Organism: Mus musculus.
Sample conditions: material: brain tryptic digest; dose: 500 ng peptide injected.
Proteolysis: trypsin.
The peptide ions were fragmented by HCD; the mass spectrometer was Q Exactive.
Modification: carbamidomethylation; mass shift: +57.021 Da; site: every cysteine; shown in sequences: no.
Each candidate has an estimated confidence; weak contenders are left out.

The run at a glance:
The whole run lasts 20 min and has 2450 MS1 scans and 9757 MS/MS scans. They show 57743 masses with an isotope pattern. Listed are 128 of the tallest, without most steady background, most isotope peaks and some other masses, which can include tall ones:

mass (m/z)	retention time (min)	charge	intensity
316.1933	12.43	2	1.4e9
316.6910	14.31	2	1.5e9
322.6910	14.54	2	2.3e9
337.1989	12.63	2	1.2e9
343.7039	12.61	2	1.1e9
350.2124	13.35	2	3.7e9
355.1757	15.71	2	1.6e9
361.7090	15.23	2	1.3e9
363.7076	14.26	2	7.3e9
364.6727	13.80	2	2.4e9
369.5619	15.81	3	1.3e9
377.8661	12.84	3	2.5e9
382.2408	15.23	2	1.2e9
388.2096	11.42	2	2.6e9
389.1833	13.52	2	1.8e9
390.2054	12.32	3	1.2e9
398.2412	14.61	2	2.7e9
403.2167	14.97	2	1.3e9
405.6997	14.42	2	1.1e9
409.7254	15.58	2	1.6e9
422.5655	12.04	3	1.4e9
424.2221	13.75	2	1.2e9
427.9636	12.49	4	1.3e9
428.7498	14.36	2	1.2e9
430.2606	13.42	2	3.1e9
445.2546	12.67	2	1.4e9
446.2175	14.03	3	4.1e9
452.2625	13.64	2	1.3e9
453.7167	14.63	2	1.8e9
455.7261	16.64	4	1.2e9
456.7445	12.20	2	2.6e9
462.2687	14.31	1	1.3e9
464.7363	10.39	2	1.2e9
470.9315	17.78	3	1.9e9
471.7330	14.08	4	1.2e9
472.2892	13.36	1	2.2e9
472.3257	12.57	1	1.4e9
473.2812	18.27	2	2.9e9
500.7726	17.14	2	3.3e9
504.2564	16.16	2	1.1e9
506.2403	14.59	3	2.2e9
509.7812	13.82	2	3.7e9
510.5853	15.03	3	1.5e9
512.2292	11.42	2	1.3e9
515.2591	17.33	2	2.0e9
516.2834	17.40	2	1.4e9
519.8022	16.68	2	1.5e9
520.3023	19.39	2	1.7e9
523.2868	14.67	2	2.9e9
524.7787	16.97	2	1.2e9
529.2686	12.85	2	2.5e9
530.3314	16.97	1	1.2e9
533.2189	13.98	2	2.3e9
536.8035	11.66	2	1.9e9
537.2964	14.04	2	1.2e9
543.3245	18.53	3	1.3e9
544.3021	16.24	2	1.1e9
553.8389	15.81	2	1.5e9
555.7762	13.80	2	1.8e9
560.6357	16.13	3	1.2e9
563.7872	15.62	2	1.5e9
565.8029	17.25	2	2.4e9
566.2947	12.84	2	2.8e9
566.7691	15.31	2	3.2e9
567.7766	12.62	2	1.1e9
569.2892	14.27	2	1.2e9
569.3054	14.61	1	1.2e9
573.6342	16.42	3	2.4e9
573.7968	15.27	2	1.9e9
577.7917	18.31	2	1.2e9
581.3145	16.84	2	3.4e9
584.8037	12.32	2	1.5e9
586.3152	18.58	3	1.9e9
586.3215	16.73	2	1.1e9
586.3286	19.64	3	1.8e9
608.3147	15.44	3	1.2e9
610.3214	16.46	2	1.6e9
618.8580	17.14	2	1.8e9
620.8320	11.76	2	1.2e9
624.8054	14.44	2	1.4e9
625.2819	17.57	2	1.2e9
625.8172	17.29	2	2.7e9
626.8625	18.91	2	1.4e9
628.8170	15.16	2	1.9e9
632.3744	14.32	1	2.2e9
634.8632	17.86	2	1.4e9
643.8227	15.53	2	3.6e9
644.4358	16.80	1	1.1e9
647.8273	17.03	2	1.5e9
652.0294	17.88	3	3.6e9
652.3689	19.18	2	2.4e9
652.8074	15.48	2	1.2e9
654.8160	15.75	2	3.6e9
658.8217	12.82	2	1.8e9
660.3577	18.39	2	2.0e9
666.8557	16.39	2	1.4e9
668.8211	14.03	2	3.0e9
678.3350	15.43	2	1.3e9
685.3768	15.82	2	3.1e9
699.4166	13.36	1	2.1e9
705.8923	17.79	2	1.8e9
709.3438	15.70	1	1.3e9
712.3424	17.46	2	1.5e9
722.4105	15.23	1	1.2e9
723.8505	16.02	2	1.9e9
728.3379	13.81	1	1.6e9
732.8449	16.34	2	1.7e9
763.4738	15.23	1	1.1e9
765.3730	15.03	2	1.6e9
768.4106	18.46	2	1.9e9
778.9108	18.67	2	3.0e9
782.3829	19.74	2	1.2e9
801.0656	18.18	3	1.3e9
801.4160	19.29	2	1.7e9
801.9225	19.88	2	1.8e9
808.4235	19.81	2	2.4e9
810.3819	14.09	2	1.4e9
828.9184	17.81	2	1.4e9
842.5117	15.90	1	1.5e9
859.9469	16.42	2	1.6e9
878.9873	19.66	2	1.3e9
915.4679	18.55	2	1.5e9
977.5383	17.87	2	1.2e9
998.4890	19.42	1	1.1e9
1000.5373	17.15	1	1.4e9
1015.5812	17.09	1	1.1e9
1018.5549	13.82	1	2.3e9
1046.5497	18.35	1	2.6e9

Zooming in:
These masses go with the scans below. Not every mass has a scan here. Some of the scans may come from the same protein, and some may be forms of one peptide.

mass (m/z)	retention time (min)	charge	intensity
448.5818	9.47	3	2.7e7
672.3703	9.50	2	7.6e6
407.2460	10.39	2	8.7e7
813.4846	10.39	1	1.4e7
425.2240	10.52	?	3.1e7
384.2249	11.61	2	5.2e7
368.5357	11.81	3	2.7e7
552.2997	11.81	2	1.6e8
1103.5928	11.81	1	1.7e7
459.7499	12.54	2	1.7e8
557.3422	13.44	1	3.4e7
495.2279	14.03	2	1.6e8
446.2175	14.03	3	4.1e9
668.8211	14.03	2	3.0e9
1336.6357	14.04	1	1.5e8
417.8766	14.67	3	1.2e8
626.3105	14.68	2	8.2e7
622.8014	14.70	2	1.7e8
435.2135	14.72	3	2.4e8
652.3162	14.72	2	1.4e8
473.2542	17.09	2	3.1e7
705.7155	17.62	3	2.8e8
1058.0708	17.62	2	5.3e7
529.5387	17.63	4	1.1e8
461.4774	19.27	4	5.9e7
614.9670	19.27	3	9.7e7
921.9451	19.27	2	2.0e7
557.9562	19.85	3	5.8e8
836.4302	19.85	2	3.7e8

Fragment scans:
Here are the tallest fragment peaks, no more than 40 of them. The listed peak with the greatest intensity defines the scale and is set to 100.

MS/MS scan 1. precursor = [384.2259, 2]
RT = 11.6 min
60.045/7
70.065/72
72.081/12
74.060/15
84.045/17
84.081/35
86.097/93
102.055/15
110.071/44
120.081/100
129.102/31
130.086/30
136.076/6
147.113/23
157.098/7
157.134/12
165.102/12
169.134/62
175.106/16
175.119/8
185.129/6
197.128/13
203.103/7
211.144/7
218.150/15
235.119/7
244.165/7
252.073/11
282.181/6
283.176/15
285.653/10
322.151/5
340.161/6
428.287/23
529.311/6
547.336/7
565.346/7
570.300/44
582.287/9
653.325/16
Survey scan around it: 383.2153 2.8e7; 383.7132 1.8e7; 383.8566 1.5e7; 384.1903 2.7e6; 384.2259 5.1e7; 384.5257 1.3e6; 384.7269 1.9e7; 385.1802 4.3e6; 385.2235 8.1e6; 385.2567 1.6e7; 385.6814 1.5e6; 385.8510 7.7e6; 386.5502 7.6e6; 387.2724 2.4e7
Peak labels: y1 +K at 147.113, y2 +A at 218.150, y4 +PL at 428.287, y5 +H at 565.346, y5^2+ at 283.176, b2 +TT at 203.103, b3 +H at 340.161, y1-H2O at 129.102, y1-NH3 at 130.086, b3-H2O at 322.151, a1 at 74.060, a2 at 175.106, internal LA-CO at 157.134, internal LA at 185.129, internal PL at 211.144, internal HP at 235.119, internal PLA at 282.181, immonium P at 70.065, immonium K-NH3 at 84.081, immonium L/I at 86.097, immonium H at 110.071
Likeliest peptide: TTHPLAK
Chance of being right: 90%
Source protein: Parkinson disease protein 7 homolog (Park7, Q99LX0)

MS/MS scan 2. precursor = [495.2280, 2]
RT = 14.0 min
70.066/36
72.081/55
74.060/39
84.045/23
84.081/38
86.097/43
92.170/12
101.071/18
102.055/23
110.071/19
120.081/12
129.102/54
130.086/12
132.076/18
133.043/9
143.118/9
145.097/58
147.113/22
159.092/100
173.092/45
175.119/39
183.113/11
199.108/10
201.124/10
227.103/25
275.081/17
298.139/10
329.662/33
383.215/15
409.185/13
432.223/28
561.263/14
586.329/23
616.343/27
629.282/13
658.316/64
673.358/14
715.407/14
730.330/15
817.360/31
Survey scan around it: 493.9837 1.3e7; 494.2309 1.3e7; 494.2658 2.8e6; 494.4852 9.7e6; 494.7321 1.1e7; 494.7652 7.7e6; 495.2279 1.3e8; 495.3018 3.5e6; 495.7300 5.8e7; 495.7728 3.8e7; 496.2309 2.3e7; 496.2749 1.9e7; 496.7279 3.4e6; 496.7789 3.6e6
Peak labels: y1 +R at 175.119, y3 +HA at 383.215, y5 +MD at 629.282, y6 +T at 730.330, y7 +S at 817.360, y7^2+ at 409.185, b2 +TA at 173.092, a1 at 74.060, a2 at 145.097, immonium H at 110.071
Likeliest peptide: TASTMDHAR
Chance of being right: 99%
Source protein: Isoform 4 of Myelin basic protein (Mbp, P04370-4) (or a close relative)

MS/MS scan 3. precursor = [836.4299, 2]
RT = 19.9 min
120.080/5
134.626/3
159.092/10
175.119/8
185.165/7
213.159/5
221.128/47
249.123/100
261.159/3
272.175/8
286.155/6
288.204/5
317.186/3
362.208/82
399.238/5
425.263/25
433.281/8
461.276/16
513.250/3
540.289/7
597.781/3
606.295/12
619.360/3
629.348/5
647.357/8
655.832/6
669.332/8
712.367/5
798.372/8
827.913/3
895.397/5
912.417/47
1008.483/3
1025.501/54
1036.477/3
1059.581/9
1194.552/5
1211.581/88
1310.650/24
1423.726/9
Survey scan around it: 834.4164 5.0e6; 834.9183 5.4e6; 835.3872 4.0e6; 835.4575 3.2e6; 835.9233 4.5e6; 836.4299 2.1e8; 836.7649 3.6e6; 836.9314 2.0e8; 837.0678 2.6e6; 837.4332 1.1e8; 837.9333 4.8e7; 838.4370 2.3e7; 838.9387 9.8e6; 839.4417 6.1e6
Peak labels: y1 +R at 175.119, y2 +L at 288.204, y3 +H at 425.263, y4 +D at 540.289, y5 +E at 669.332, y6 +E at 798.372, y7 +N at 912.417, y8 +I at 1025.501, y8^2+ at 513.250, y9 +W at 1211.581, y9^2+ at 606.295, y10 +V at 1310.650, y10^2+ at 655.832, y11 +L at 1423.726, y11^2+ at 712.367, b2 +TF at 249.123, b3 +L at 362.208, b4 +V at 461.276, b5 +W at 647.357, y7-NH3 at 895.397, y8-NH3 at 1008.483, y9-NH3 at 1194.552, y9-NH3^2+ at 597.781, b5-H2O at 629.348, a2 at 221.128, a4 at 433.281, a5 at 619.360, precursor-NH3^2+ at 827.913, internal LV-CO at 185.165, internal LV at 213.159, internal FL at 261.159, internal VW at 286.155, internal LVW at 399.238, immonium F at 120.080, immonium W at 159.092
Likeliest peptide: TFLVWINEEDHLR
Chance of being right: 99%
Source protein: Creatine kinase B-type (Ckb, Q04447)

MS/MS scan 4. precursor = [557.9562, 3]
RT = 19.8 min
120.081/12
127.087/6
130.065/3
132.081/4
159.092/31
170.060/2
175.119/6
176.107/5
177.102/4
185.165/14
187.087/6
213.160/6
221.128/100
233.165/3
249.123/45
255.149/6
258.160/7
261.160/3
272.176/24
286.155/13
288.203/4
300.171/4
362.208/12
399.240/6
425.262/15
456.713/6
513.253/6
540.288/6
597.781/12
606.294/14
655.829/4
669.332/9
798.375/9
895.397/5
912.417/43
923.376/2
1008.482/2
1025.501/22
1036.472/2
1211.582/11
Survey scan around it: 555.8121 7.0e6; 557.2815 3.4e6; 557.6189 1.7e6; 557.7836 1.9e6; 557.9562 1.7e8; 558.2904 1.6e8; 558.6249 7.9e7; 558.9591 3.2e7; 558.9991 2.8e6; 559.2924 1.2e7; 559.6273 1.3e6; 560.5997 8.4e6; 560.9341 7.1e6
Same neutral mass as scan 3, in a different charge state and at about the same time. Shared peaks include that scan's y5, y6, y7, y8, y8^2+, y9, y9^2+ and y10^2+.
Peak labels: y1 +R at 175.119, y2 +L at 288.203, y3 +H at 425.262, y4 +D at 540.288, y5 +E at 669.332, y6 +E at 798.375, y7 +N at 912.417, y7^2+ at 456.713, y8 +I at 1025.501, y8^2+ at 513.253, y9 +W at 1211.582, y9^2+ at 606.294, y10^2+ +V at 655.829, b2 +TF at 249.123, b3 +L at 362.208, y7-NH3 at 895.397, y8-NH3 at 1008.482, y9-NH3^2+ at 597.781, a2 at 221.128, internal LV-CO at 185.165, internal LV at 213.160, internal FL-CO at 233.165, internal VW-CO at 258.160, internal FL at 261.160, internal WI-CO at 272.176, internal VW at 286.155, internal WI at 300.171, internal LVW at 399.240, immonium F at 120.081, immonium W at 159.092
Likeliest peptide: TFLVWINEEDHLR
Chance of being right: 99%
Source protein: Creatine kinase B-type (Ckb, Q04447)

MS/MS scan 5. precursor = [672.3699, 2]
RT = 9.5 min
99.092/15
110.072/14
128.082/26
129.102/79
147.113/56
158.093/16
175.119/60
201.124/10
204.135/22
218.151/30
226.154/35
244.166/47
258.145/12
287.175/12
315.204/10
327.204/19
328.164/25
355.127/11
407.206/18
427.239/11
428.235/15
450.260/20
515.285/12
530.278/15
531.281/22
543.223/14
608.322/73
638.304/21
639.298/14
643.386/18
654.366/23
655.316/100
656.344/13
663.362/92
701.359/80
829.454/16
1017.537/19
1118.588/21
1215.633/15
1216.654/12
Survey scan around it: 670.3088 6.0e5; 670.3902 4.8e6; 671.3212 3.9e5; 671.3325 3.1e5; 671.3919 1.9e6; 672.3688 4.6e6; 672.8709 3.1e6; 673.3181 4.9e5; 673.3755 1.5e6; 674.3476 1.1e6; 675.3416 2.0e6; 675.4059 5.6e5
Peak labels: y1 +R at 175.119, y7 at 701.359, y8 +K at 829.454, y10 +ST at 1017.537, y11 +T at 1118.588, y12 +P at 1215.633, y12^2+ at 608.322, b2 +KP at 226.154, b3 +T at 327.204, b5 +ST at 515.285, b6 +K at 643.386, y1-NH3 at 158.093, precursor-H2O^2+ at 663.362
Likeliest peptide: KPTSTKPSSSAPR
Chance of being right: 99%
Source protein: Microtubule-associated protein 4 (Map4, P27546)

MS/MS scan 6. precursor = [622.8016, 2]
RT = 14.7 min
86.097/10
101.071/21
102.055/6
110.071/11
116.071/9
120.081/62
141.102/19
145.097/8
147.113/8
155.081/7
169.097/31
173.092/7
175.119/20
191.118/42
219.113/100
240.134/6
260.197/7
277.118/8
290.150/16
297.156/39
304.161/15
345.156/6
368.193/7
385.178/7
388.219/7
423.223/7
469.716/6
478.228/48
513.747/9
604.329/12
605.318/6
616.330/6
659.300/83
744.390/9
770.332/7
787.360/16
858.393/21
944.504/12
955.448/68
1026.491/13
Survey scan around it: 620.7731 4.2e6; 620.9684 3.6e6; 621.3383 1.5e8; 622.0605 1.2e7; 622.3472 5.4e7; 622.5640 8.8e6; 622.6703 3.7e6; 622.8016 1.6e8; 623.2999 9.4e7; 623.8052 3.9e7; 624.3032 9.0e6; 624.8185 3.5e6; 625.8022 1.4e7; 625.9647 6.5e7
Peak labels: y1 +R at 175.119, y2 +E at 304.161, y5 +PEE at 659.300, y6 +Q at 787.360, y7 +A at 858.393, y8 +P at 955.448, y8^2+ at 478.228, y9 +A at 1026.491, y9^2+ at 513.747, b2 +FA at 219.113, b3 +A at 290.150, y6-NH3 at 770.332, y6-H2O^2+ at 385.178, y8-NH3^2+ at 469.716, a2 at 191.118, internal AP-CO at 141.102, internal AP at 169.097, internal AAP at 240.134, internal PAQ at 297.156, internal APAQ at 368.193, immonium Q at 101.071, immonium E at 102.055, immonium F at 120.081
Likeliest peptide: FAAPAQPEEER
Chance of being right: 99%
Source protein: Microtubule-associated protein 2 (Map2, P20357)

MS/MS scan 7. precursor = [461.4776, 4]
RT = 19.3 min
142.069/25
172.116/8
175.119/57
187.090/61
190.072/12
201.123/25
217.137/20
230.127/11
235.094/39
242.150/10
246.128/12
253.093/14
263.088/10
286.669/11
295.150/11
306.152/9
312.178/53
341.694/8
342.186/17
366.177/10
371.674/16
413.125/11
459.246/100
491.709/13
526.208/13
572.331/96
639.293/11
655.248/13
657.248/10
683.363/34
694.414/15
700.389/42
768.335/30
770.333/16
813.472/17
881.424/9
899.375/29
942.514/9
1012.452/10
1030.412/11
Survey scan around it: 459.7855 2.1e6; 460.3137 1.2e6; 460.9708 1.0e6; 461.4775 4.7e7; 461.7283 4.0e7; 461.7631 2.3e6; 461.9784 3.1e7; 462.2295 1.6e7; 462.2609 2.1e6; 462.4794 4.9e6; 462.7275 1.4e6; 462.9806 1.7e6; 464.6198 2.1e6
Peak labels: y1 +R at 175.119, y2 +H at 312.178, y3 +F at 459.246, y3^2+ at 230.127, y4 +L at 572.331, y4^2+ at 286.669, y5 +Q at 700.389, y6 +L at 813.472, y7 +E at 942.514, b2 +MM at 263.088, b8 at 1030.412, y2-NH3 at 295.150, y5-NH3 at 683.363, y5-NH3^2+ at 342.186, a2 at 235.094, internal LQ at 242.150, internal DH at 253.093, internal LDH at 366.177, internal DHC at 413.125, internal LDHC at 526.208
Likeliest peptide: MMLDHCLELQLFHR
Chance of being right: 99%
Source protein: Spectrin alpha chain, non-erythrocytic 1 (Sptan1, P16546)

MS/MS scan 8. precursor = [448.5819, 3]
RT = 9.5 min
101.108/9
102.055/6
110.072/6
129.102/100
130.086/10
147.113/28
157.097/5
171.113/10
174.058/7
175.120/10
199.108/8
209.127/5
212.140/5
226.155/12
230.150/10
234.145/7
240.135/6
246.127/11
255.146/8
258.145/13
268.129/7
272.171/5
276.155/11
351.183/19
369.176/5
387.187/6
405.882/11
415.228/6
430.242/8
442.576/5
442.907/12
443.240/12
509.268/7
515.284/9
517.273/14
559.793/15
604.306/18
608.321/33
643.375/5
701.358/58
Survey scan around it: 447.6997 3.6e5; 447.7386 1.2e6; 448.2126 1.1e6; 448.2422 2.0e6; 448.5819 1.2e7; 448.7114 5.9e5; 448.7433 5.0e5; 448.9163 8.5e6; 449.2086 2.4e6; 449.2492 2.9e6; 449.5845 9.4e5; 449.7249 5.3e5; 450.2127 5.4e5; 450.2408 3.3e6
Same neutral mass as scan 5, in a different charge state and at about the same time. The peaks in common include that scan's b2, b5, b6, y1, y7 and y12^2+.
Peak labels: y1 +R at 175.120, y2 +P at 272.171, y4 +SA at 430.242, y5 +S at 517.273, y6 +S at 604.306, y7 +P at 701.358, y7^2+ at 351.183, y8^2+ +K at 415.228, y10^2+ +ST at 509.268, y11^2+ +T at 559.793, y12^2+ +P at 608.321, y12^3+ at 405.882, b2 +KP at 226.155, b5 +TST at 515.284, b5^2+ at 258.145, b6 +K at 643.375, y2-NH3 at 255.146, b2-NH3 at 209.127, b4-NH3^2+ at 199.108, a1 at 101.108, precursor-H2O^3+ at 442.576, precursor-NH3^3+ at 442.907, internal TK-H2O at 212.140, internal TK at 230.150, internal PTST at 387.187, precursor-NH3^3+ iso1 at 443.240
Likeliest peptide: KPTSTKPSSSAPR
Chance of being right: 99%
Source protein: Microtubule-associated protein 4 (Map4, P27546)

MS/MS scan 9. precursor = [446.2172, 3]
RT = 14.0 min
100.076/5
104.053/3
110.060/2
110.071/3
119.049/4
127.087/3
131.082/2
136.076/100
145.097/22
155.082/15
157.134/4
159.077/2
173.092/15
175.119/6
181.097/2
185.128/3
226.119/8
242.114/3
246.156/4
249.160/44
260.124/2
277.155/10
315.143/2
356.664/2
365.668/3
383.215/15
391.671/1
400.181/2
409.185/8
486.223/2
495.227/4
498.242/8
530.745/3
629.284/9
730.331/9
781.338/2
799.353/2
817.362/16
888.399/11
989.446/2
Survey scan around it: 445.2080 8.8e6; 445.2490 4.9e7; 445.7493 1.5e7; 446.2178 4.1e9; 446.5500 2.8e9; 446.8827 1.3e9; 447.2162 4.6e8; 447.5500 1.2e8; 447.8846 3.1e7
Relative to scan 2, this peptide measures about 347.19 Da heavier. The two peak together, so the shorter may have broken off the longer in the ion source. Shared peaks include scan 2's y1, y3, y5, y6, y7 and y7^2+.
Peak labels: y1 +R at 175.119, y2 +A at 246.156, y3 +H at 383.215, y4 +D at 498.242, y5 +M at 629.284, y5^2+ at 315.143, y6 +T at 730.331, y6^2+ at 365.668, y7 +S at 817.362, y7^2+ at 409.185, y8 +A at 888.399, y9 +T at 989.446, y9^2+ at 495.227, y10^2+ +A at 530.745, b2 +YL at 277.155, y6-H2O^2+ at 356.664, y7-H2O at 799.353, y7-H2O^2+ at 400.181, y9-H2O^2+ at 486.223, a2 at 249.160, internal AS-CO at 131.082, internal AT-CO at 145.097, internal AT-H2O at 155.082, internal LA-CO at 157.134, internal AS at 159.077, internal AT at 173.092, internal LA at 185.128, internal TAS-H2O at 242.114, internal TAS at 260.124, immonium M at 104.053, immonium H at 110.071, immonium Y at 136.076
Likeliest peptide: YLATASTMDHAR
Chance of being right: 99%
Source protein: Isoform 4 of Myelin basic protein (Mbp, P04370-4) (or a close relative)

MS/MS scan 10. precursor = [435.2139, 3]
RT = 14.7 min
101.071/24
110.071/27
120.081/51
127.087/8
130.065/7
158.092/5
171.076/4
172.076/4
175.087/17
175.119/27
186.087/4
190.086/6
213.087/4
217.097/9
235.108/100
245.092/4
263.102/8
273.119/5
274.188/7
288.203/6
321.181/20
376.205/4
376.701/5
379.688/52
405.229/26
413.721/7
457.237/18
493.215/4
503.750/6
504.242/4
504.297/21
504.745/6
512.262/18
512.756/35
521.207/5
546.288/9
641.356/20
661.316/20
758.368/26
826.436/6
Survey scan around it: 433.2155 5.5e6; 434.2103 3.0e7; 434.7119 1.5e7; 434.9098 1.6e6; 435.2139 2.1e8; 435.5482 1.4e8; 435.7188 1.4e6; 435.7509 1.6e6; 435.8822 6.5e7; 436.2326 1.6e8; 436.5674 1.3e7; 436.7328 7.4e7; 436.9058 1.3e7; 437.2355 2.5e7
Peak labels: y1 +R at 175.119, y2 +V at 274.188, y3 +M at 405.229, y4 +V at 504.297, y5 +H at 641.356, y5^2+ at 321.181, y7 +GQ at 826.436, y7^2+ at 413.721, y8^2+ +S at 457.237, b2 +DF at 263.102, y1-NH3 at 158.092, y6-NH3^2+ at 376.701, y9-H2O^2+ at 512.262, y9-NH3^2+ at 512.756, b2-H2O at 245.092, a2 at 235.108, internal GQ at 186.087, internal QSG at 273.119, immonium Q at 101.071, immonium H at 110.071, immonium F at 120.081
Likeliest peptide: DFQSGQHVMVR
Chance of being right: 99%
Source protein: Vesicle-fusing ATPase (Nsf, P46460)

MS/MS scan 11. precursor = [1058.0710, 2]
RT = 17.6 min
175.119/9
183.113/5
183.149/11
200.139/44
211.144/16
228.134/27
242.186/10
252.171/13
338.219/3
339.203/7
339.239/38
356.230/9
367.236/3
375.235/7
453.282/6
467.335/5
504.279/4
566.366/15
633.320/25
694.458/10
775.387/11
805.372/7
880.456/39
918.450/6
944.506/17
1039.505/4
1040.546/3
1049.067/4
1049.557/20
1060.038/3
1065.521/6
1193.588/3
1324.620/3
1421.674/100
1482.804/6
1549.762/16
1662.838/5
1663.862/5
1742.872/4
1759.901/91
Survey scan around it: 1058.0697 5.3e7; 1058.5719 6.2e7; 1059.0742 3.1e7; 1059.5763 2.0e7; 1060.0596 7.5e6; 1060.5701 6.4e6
Peak labels: y1 +R at 175.119, y3 +TV at 375.235, y4 +E at 504.279, y5 +E at 633.320, y7 +GD at 805.372, y8 +L at 918.450, y9 +F at 1065.521, y10 +Q at 1193.588, y11 +M at 1324.620, y12 +P at 1421.674, y13 +K at 1549.762, y13^2+ at 775.387, y14 +I at 1662.838, y15 +P at 1759.901, y15^2+ at 880.456, y16^2+ +K at 944.506, b2 +NL at 228.134, b3 +K at 356.230, b4 +P at 453.282, b5 +I at 566.366, b6 +K at 694.458, b13 at 1482.804, y15-NH3 at 1742.872, b3-H2O at 338.219, b3-NH3 at 339.203, a2 at 200.139, precursor-H2O^2+ at 1049.067, precursor-NH3^2+ at 1049.557, internal PI-CO at 183.149, internal PI at 211.144, internal LK at 242.186, internal LKP at 339.239, internal KPIK at 467.335
Likeliest peptide: NLKPIKPMQFLGDEETVR
Chance of being right: 99%
Source protein: Phosphoglycerate mutase 1 (Pgam1, Q9DBJ1)

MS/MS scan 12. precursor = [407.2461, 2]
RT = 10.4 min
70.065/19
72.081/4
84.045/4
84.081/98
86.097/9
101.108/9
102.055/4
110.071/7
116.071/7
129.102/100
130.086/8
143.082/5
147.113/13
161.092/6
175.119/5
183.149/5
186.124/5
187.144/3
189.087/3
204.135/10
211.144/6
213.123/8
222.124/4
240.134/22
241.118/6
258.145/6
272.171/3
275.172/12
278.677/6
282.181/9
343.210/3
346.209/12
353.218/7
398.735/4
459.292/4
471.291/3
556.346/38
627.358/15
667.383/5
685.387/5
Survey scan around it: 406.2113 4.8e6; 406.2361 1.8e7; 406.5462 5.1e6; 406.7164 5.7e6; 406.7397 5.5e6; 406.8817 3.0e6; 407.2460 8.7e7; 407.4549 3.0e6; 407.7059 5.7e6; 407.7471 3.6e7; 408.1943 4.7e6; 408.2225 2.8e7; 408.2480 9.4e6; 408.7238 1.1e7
Peak labels: y1 +K at 147.113, y2 +G at 204.135, y3 +A at 275.172, y4 +A at 346.209, y5 +L at 459.292, y6 +P at 556.346, y6^2+ at 278.677, y7 +E at 685.387, b2 +KE at 258.145, b7 at 667.383, y1-H2O at 129.102, y1-NH3 at 130.086, y2-H2O at 186.124, b2-H2O at 240.134, b2-NH3 at 241.118, a1 at 101.108, precursor-NH3^2+ at 398.735, internal PLA at 282.181, internal PLAA at 353.218, immonium P at 70.065, immonium E-H2O at 84.045, immonium K-NH3 at 84.081, immonium L/I at 86.097, immonium E at 102.055
Likeliest peptide: KEPLAAGK
Chance of being right: 99%
Source protein: Microtubule-associated protein 1B (Map1b, P14873)

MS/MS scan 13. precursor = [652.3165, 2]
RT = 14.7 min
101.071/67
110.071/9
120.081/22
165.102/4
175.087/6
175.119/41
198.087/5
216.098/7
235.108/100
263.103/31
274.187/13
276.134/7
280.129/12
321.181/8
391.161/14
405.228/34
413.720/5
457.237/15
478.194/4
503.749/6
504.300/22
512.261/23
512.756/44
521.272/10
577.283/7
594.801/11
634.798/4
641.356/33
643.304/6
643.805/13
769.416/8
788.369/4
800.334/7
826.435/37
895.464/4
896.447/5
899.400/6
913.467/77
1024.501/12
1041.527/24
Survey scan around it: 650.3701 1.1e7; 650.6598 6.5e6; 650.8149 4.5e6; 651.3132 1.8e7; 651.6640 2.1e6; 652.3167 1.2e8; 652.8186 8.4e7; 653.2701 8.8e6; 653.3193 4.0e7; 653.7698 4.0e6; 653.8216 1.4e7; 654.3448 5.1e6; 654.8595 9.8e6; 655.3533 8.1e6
The same neutral mass as scan 10, at another charge and at about the same time. Shared peaks include that scan's y2, y3, y4, y5, y5^2+, y7, y7^2+ and y8^2+.
Peak labels: y1 +R at 175.119, y2 +V at 274.187, y3 +M at 405.228, y4 +V at 504.300, y5 +H at 641.356, y5^2+ at 321.181, y6 +Q at 769.416, y7 +G at 826.435, y7^2+ at 413.720, y8 +S at 913.467, y8^2+ at 457.237, y9 +Q at 1041.527, y9^2+ at 521.272, y10^2+ +F at 594.801, b2 +DF at 263.103, b3 +Q at 391.161, b4 +S at 478.194, b7 +GQH at 800.334, b8 +V at 899.400, y8-H2O at 895.464, y8-NH3 at 896.447, y9-NH3 at 1024.501, y9-H2O^2+ at 512.261, y9-NH3^2+ at 512.756, a2 at 235.108, precursor-H2O^2+ at 643.304, precursor-NH3^2+ at 643.805, internal QS-H2O at 198.087, internal QS at 216.098, internal FQ at 276.134, immonium Q at 101.071, immonium H at 110.071, immonium F at 120.081
Likeliest peptide: DFQSGQHVMVR
Chance of being right: 99%
Source protein: Vesicle-fusing ATPase (Nsf, P46460)

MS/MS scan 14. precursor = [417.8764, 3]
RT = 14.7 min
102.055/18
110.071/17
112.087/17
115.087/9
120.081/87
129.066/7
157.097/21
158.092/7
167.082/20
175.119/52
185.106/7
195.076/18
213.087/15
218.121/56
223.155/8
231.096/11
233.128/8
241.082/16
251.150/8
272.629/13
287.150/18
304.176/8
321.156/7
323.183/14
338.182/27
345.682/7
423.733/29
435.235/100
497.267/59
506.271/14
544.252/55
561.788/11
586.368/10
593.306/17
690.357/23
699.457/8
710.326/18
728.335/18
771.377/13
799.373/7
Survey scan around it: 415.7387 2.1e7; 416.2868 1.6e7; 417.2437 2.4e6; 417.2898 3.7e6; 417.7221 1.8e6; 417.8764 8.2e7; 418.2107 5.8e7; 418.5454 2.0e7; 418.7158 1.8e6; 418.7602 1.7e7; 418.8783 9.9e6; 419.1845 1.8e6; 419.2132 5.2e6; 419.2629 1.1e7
Peak labels: y1 +R at 175.119, y2 +Y at 338.182, y3 +P at 435.235, y3^2+ at 218.121, y4 +A at 506.271, y5 +S at 593.306, y6 +P at 690.357, y6^2+ at 345.682, y7^2+ +R at 423.733, y8^2+ +F at 497.267, y9^2+ +E at 561.788, y1-NH3 at 158.092, y2-NH3 at 321.156, b2-H2O at 241.082, b4-H2O at 544.252, b4-H2O^2+ at 272.629, b6-H2O at 728.335, b7-H2O at 799.373, a1 at 102.055, a2 at 231.096, internal FR at 304.176, immonium R-NH3 at 112.087, immonium F at 120.081
Likeliest peptide: EEFRPSAPYR
Chance of being right: 99%
Source protein: 4-aminobutyrate aminotransferase, mitochondrial (Abat, P61922)

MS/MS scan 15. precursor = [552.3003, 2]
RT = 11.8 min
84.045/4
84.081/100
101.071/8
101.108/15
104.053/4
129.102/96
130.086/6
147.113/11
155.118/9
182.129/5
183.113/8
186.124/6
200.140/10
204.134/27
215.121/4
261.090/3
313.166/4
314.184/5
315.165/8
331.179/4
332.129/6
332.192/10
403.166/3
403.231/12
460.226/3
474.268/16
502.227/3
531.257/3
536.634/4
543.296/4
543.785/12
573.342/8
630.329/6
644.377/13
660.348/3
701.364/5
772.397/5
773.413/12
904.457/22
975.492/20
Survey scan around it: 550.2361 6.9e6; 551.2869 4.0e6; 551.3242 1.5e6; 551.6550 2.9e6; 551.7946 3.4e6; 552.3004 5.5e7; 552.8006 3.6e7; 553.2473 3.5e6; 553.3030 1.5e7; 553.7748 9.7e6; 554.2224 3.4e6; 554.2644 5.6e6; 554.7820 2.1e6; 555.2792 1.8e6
Peak labels: y1 +K at 147.113, y2 +G at 204.134, y3 +Q at 332.192, y4 +A at 403.231, y5 +A at 474.268, y6 +V at 573.342, y7 +A at 644.377, y8 +E at 773.413, y9 +M at 904.457, y10 +A at 975.492, b2 +KA at 200.140, b3 +M at 331.179, b4 +E at 460.226, b5 +A at 531.257, b6 +V at 630.329, b7 +A at 701.364, b8 +A at 772.397, y1-H2O at 129.102, y1-NH3 at 130.086, y2-H2O at 186.124, y3-H2O at 314.184, y3-NH3 at 315.165, b2-H2O at 182.129, b2-NH3 at 183.113, b3-H2O at 313.166, a1 at 101.108, precursor-H2O^2+ at 543.296, precursor-NH3^2+ at 543.785, internal ME at 261.090, internal AME at 332.129, internal AMEA at 403.166, immonium E-H2O at 84.045, immonium K-NH3 at 84.081, immonium Q at 101.071, immonium M at 104.053
Likeliest peptide: KAMEAVAAQGK
Chance of being right: 99%
Source protein: Phosphoglycerate mutase 1 (Pgam1, Q9DBJ1) (or a close relative)

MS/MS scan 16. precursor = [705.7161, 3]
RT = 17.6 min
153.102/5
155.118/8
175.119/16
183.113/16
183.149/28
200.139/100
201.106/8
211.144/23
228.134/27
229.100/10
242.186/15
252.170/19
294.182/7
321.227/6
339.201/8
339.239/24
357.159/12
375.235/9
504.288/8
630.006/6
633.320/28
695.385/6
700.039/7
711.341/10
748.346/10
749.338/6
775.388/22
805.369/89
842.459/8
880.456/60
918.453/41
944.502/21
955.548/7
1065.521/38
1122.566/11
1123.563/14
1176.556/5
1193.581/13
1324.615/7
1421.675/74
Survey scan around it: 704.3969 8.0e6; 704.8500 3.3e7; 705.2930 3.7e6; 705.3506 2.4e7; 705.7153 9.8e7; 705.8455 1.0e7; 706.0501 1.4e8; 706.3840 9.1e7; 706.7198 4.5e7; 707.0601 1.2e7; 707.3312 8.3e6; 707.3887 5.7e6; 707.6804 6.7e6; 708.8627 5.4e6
Same neutral mass as scan 11, at another charge and at about the same time. Recurring here: that scan's y8, y9, y10, y11, y12, y13^2+, y15^2+ and y16^2+.
Peak labels: y1 +R at 175.119, y3 +TV at 375.235, y5 +EE at 633.320, y6 +D at 748.346, y7 +G at 805.369, y8 +L at 918.453, y9 +F at 1065.521, y10 +Q at 1193.581, y11 +M at 1324.615, y12 +P at 1421.675, y12^2+ at 711.341, y13^2+ +K at 775.388, y15^2+ +PI at 880.456, y16^2+ +K at 944.502, y16^3+ at 630.006, b2 +NL at 228.134, y10-NH3 at 1176.556, b3-NH3 at 339.201, a2 at 200.139, precursor-NH3^3+ at 700.039, internal PI-CO at 183.149, internal PM-CO at 201.106, internal PI at 211.144, internal PM at 229.100, internal LK at 242.186, internal LKP at 339.239, internal PMQ at 357.159
Likeliest peptide: NLKPIKPMQFLGDEETVR
Chance of being right: 99%
Source protein: Phosphoglycerate mutase 1 (Pgam1, Q9DBJ1)

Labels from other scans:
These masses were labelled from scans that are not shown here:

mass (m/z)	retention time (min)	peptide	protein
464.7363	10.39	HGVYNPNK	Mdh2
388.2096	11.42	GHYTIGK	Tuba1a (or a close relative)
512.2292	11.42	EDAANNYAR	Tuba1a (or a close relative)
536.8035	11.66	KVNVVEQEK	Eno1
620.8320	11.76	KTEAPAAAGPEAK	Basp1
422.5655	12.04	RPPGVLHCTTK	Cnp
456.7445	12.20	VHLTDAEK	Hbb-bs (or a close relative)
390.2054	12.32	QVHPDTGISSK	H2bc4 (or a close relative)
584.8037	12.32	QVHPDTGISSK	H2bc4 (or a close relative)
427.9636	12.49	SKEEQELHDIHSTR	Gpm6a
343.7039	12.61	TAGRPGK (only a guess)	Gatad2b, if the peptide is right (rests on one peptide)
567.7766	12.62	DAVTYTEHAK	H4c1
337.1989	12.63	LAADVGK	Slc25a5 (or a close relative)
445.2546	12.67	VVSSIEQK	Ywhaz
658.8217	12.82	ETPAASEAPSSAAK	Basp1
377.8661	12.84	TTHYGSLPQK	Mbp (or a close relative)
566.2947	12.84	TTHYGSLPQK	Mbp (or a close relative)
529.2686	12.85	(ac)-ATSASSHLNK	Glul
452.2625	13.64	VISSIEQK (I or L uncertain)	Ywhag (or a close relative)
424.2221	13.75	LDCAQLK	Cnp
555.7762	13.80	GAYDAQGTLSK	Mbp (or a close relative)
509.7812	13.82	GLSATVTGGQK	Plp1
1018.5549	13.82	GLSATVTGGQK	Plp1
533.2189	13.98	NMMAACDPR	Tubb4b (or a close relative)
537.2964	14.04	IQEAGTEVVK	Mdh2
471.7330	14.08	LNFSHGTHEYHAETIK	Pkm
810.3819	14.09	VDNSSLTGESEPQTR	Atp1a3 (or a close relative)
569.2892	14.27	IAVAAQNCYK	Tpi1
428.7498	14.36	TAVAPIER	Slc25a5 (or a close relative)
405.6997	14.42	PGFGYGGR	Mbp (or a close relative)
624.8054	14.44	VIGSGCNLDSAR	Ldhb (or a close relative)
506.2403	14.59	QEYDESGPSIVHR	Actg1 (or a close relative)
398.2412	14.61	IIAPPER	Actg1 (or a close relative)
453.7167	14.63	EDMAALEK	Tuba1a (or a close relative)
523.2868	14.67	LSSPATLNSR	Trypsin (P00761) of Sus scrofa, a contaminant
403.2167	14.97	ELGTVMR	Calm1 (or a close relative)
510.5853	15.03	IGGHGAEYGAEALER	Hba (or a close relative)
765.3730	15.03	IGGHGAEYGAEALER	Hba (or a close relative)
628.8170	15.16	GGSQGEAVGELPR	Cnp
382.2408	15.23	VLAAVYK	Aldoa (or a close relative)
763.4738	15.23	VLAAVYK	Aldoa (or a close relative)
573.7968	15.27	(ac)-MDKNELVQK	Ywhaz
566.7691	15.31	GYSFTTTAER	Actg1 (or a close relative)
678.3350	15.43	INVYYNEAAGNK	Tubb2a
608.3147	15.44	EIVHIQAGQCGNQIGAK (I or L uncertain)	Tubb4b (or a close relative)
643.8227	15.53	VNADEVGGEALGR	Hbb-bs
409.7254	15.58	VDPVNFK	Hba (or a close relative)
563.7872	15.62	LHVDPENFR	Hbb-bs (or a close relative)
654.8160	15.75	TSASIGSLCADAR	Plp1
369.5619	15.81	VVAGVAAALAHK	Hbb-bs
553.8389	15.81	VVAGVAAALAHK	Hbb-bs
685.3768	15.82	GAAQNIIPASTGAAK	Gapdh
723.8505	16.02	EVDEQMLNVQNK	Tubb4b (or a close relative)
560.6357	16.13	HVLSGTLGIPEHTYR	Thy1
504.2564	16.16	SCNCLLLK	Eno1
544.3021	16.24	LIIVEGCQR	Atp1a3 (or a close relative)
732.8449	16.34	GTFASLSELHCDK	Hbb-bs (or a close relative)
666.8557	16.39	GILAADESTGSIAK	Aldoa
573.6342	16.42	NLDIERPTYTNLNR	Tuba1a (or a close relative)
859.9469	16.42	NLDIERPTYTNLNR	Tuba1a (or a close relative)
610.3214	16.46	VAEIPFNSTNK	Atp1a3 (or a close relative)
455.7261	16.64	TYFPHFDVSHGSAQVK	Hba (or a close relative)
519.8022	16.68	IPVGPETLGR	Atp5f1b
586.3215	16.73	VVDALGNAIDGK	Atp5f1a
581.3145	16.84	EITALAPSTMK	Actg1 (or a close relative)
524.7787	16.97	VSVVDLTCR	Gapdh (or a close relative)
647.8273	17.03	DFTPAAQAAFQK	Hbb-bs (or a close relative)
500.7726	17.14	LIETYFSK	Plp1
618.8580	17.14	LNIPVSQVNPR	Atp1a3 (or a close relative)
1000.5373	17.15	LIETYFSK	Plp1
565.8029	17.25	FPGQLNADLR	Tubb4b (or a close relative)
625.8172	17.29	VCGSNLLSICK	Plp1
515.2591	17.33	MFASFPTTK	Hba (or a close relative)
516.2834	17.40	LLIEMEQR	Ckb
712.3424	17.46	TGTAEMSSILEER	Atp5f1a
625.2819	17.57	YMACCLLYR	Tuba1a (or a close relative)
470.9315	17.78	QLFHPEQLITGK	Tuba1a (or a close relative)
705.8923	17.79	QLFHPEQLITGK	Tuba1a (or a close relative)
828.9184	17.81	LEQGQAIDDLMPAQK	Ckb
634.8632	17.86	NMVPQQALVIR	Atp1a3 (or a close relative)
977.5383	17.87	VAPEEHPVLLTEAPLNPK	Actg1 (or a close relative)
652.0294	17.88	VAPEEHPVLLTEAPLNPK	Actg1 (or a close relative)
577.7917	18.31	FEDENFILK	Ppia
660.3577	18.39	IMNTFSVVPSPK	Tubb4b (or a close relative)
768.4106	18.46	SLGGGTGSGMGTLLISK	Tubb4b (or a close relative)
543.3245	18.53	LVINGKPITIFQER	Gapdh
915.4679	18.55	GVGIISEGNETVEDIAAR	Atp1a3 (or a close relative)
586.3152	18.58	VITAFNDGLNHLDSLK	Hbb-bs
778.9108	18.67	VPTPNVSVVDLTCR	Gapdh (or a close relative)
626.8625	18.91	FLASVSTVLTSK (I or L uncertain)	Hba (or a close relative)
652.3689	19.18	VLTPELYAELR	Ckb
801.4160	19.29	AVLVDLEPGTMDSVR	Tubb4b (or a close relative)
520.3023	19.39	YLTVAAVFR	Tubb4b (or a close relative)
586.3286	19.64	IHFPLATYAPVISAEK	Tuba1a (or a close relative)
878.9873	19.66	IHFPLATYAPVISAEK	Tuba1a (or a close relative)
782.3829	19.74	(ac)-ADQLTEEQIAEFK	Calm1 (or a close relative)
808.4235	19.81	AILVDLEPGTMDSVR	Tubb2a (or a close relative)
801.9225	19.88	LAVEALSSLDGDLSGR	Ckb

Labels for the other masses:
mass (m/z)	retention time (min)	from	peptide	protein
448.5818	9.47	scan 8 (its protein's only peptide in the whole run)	KPTSTKPSSSAPR	Map4 (rests on one peptide)
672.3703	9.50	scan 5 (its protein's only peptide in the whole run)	KPTSTKPSSSAPR	Map4 (rests on one peptide)
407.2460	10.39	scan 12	KEPLAAGK	Map1b
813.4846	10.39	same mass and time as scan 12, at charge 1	KEPLAAGK	Map1b
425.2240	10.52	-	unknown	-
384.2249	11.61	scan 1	TTHPLAK	Park7
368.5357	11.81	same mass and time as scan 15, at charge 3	KAMEAVAAQGK	Pgam1 (or a close relative)
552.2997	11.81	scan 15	KAMEAVAAQGK	Pgam1 (or a close relative)
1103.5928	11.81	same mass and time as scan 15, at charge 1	KAMEAVAAQGK	Pgam1 (or a close relative)
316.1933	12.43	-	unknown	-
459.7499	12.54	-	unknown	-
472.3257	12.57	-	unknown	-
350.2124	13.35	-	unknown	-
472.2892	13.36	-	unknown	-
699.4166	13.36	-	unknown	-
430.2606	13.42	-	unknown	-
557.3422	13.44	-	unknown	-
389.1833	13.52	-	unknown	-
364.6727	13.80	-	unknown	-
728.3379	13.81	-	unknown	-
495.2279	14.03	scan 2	TASTMDHAR	Mbp (or a close relative)
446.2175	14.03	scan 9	YLATASTMDHAR	Mbp (or a close relative)
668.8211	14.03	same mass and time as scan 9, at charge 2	YLATASTMDHAR	Mbp (or a close relative)
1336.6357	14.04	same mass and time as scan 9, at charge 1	YLATASTMDHAR	Mbp (or a close relative)
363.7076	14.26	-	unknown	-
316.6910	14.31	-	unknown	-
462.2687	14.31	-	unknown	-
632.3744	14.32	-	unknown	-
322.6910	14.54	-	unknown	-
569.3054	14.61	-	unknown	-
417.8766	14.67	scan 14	EEFRPSAPYR	Abat
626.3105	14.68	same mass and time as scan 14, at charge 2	EEFRPSAPYR	Abat
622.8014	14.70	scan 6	FAAPAQPEEER	Map2
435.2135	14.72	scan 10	DFQSGQHVMVR	Nsf
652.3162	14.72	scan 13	DFQSGQHVMVR	Nsf
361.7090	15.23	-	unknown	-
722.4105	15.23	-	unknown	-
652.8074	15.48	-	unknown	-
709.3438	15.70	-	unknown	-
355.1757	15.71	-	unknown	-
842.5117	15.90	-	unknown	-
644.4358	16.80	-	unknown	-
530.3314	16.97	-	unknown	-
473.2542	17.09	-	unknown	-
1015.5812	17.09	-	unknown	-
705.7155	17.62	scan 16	NLKPIKPMQFLGDEETVR	Pgam1
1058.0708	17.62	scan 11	NLKPIKPMQFLGDEETVR	Pgam1
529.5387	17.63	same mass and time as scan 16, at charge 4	NLKPIKPMQFLGDEETVR	Pgam1
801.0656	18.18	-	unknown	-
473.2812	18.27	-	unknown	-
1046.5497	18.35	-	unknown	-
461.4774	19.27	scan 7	MMLDHCLELQLFHR	Sptan1
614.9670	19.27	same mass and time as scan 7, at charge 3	MMLDHCLELQLFHR	Sptan1
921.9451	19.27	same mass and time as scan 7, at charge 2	MMLDHCLELQLFHR	Sptan1
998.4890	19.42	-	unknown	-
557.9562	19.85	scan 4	TFLVWINEEDHLR	Ckb
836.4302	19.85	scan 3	TFLVWINEEDHLR	Ckb

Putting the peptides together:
- Scans 2 and 9: 2 peptides of Isoform 4 of Myelin basic protein (Mbp, P04370-4). These scans cover residues 13-24 of its 195 residues. Each could also come from a close relative.
- Scans 11, 15 and 16: 2 peptides of Phosphoglycerate mutase 1 (Pgam1, Q9DBJ1). These scans cover residues 223-251 of its 254 residues. 1 of the peptides could also come from a close relative.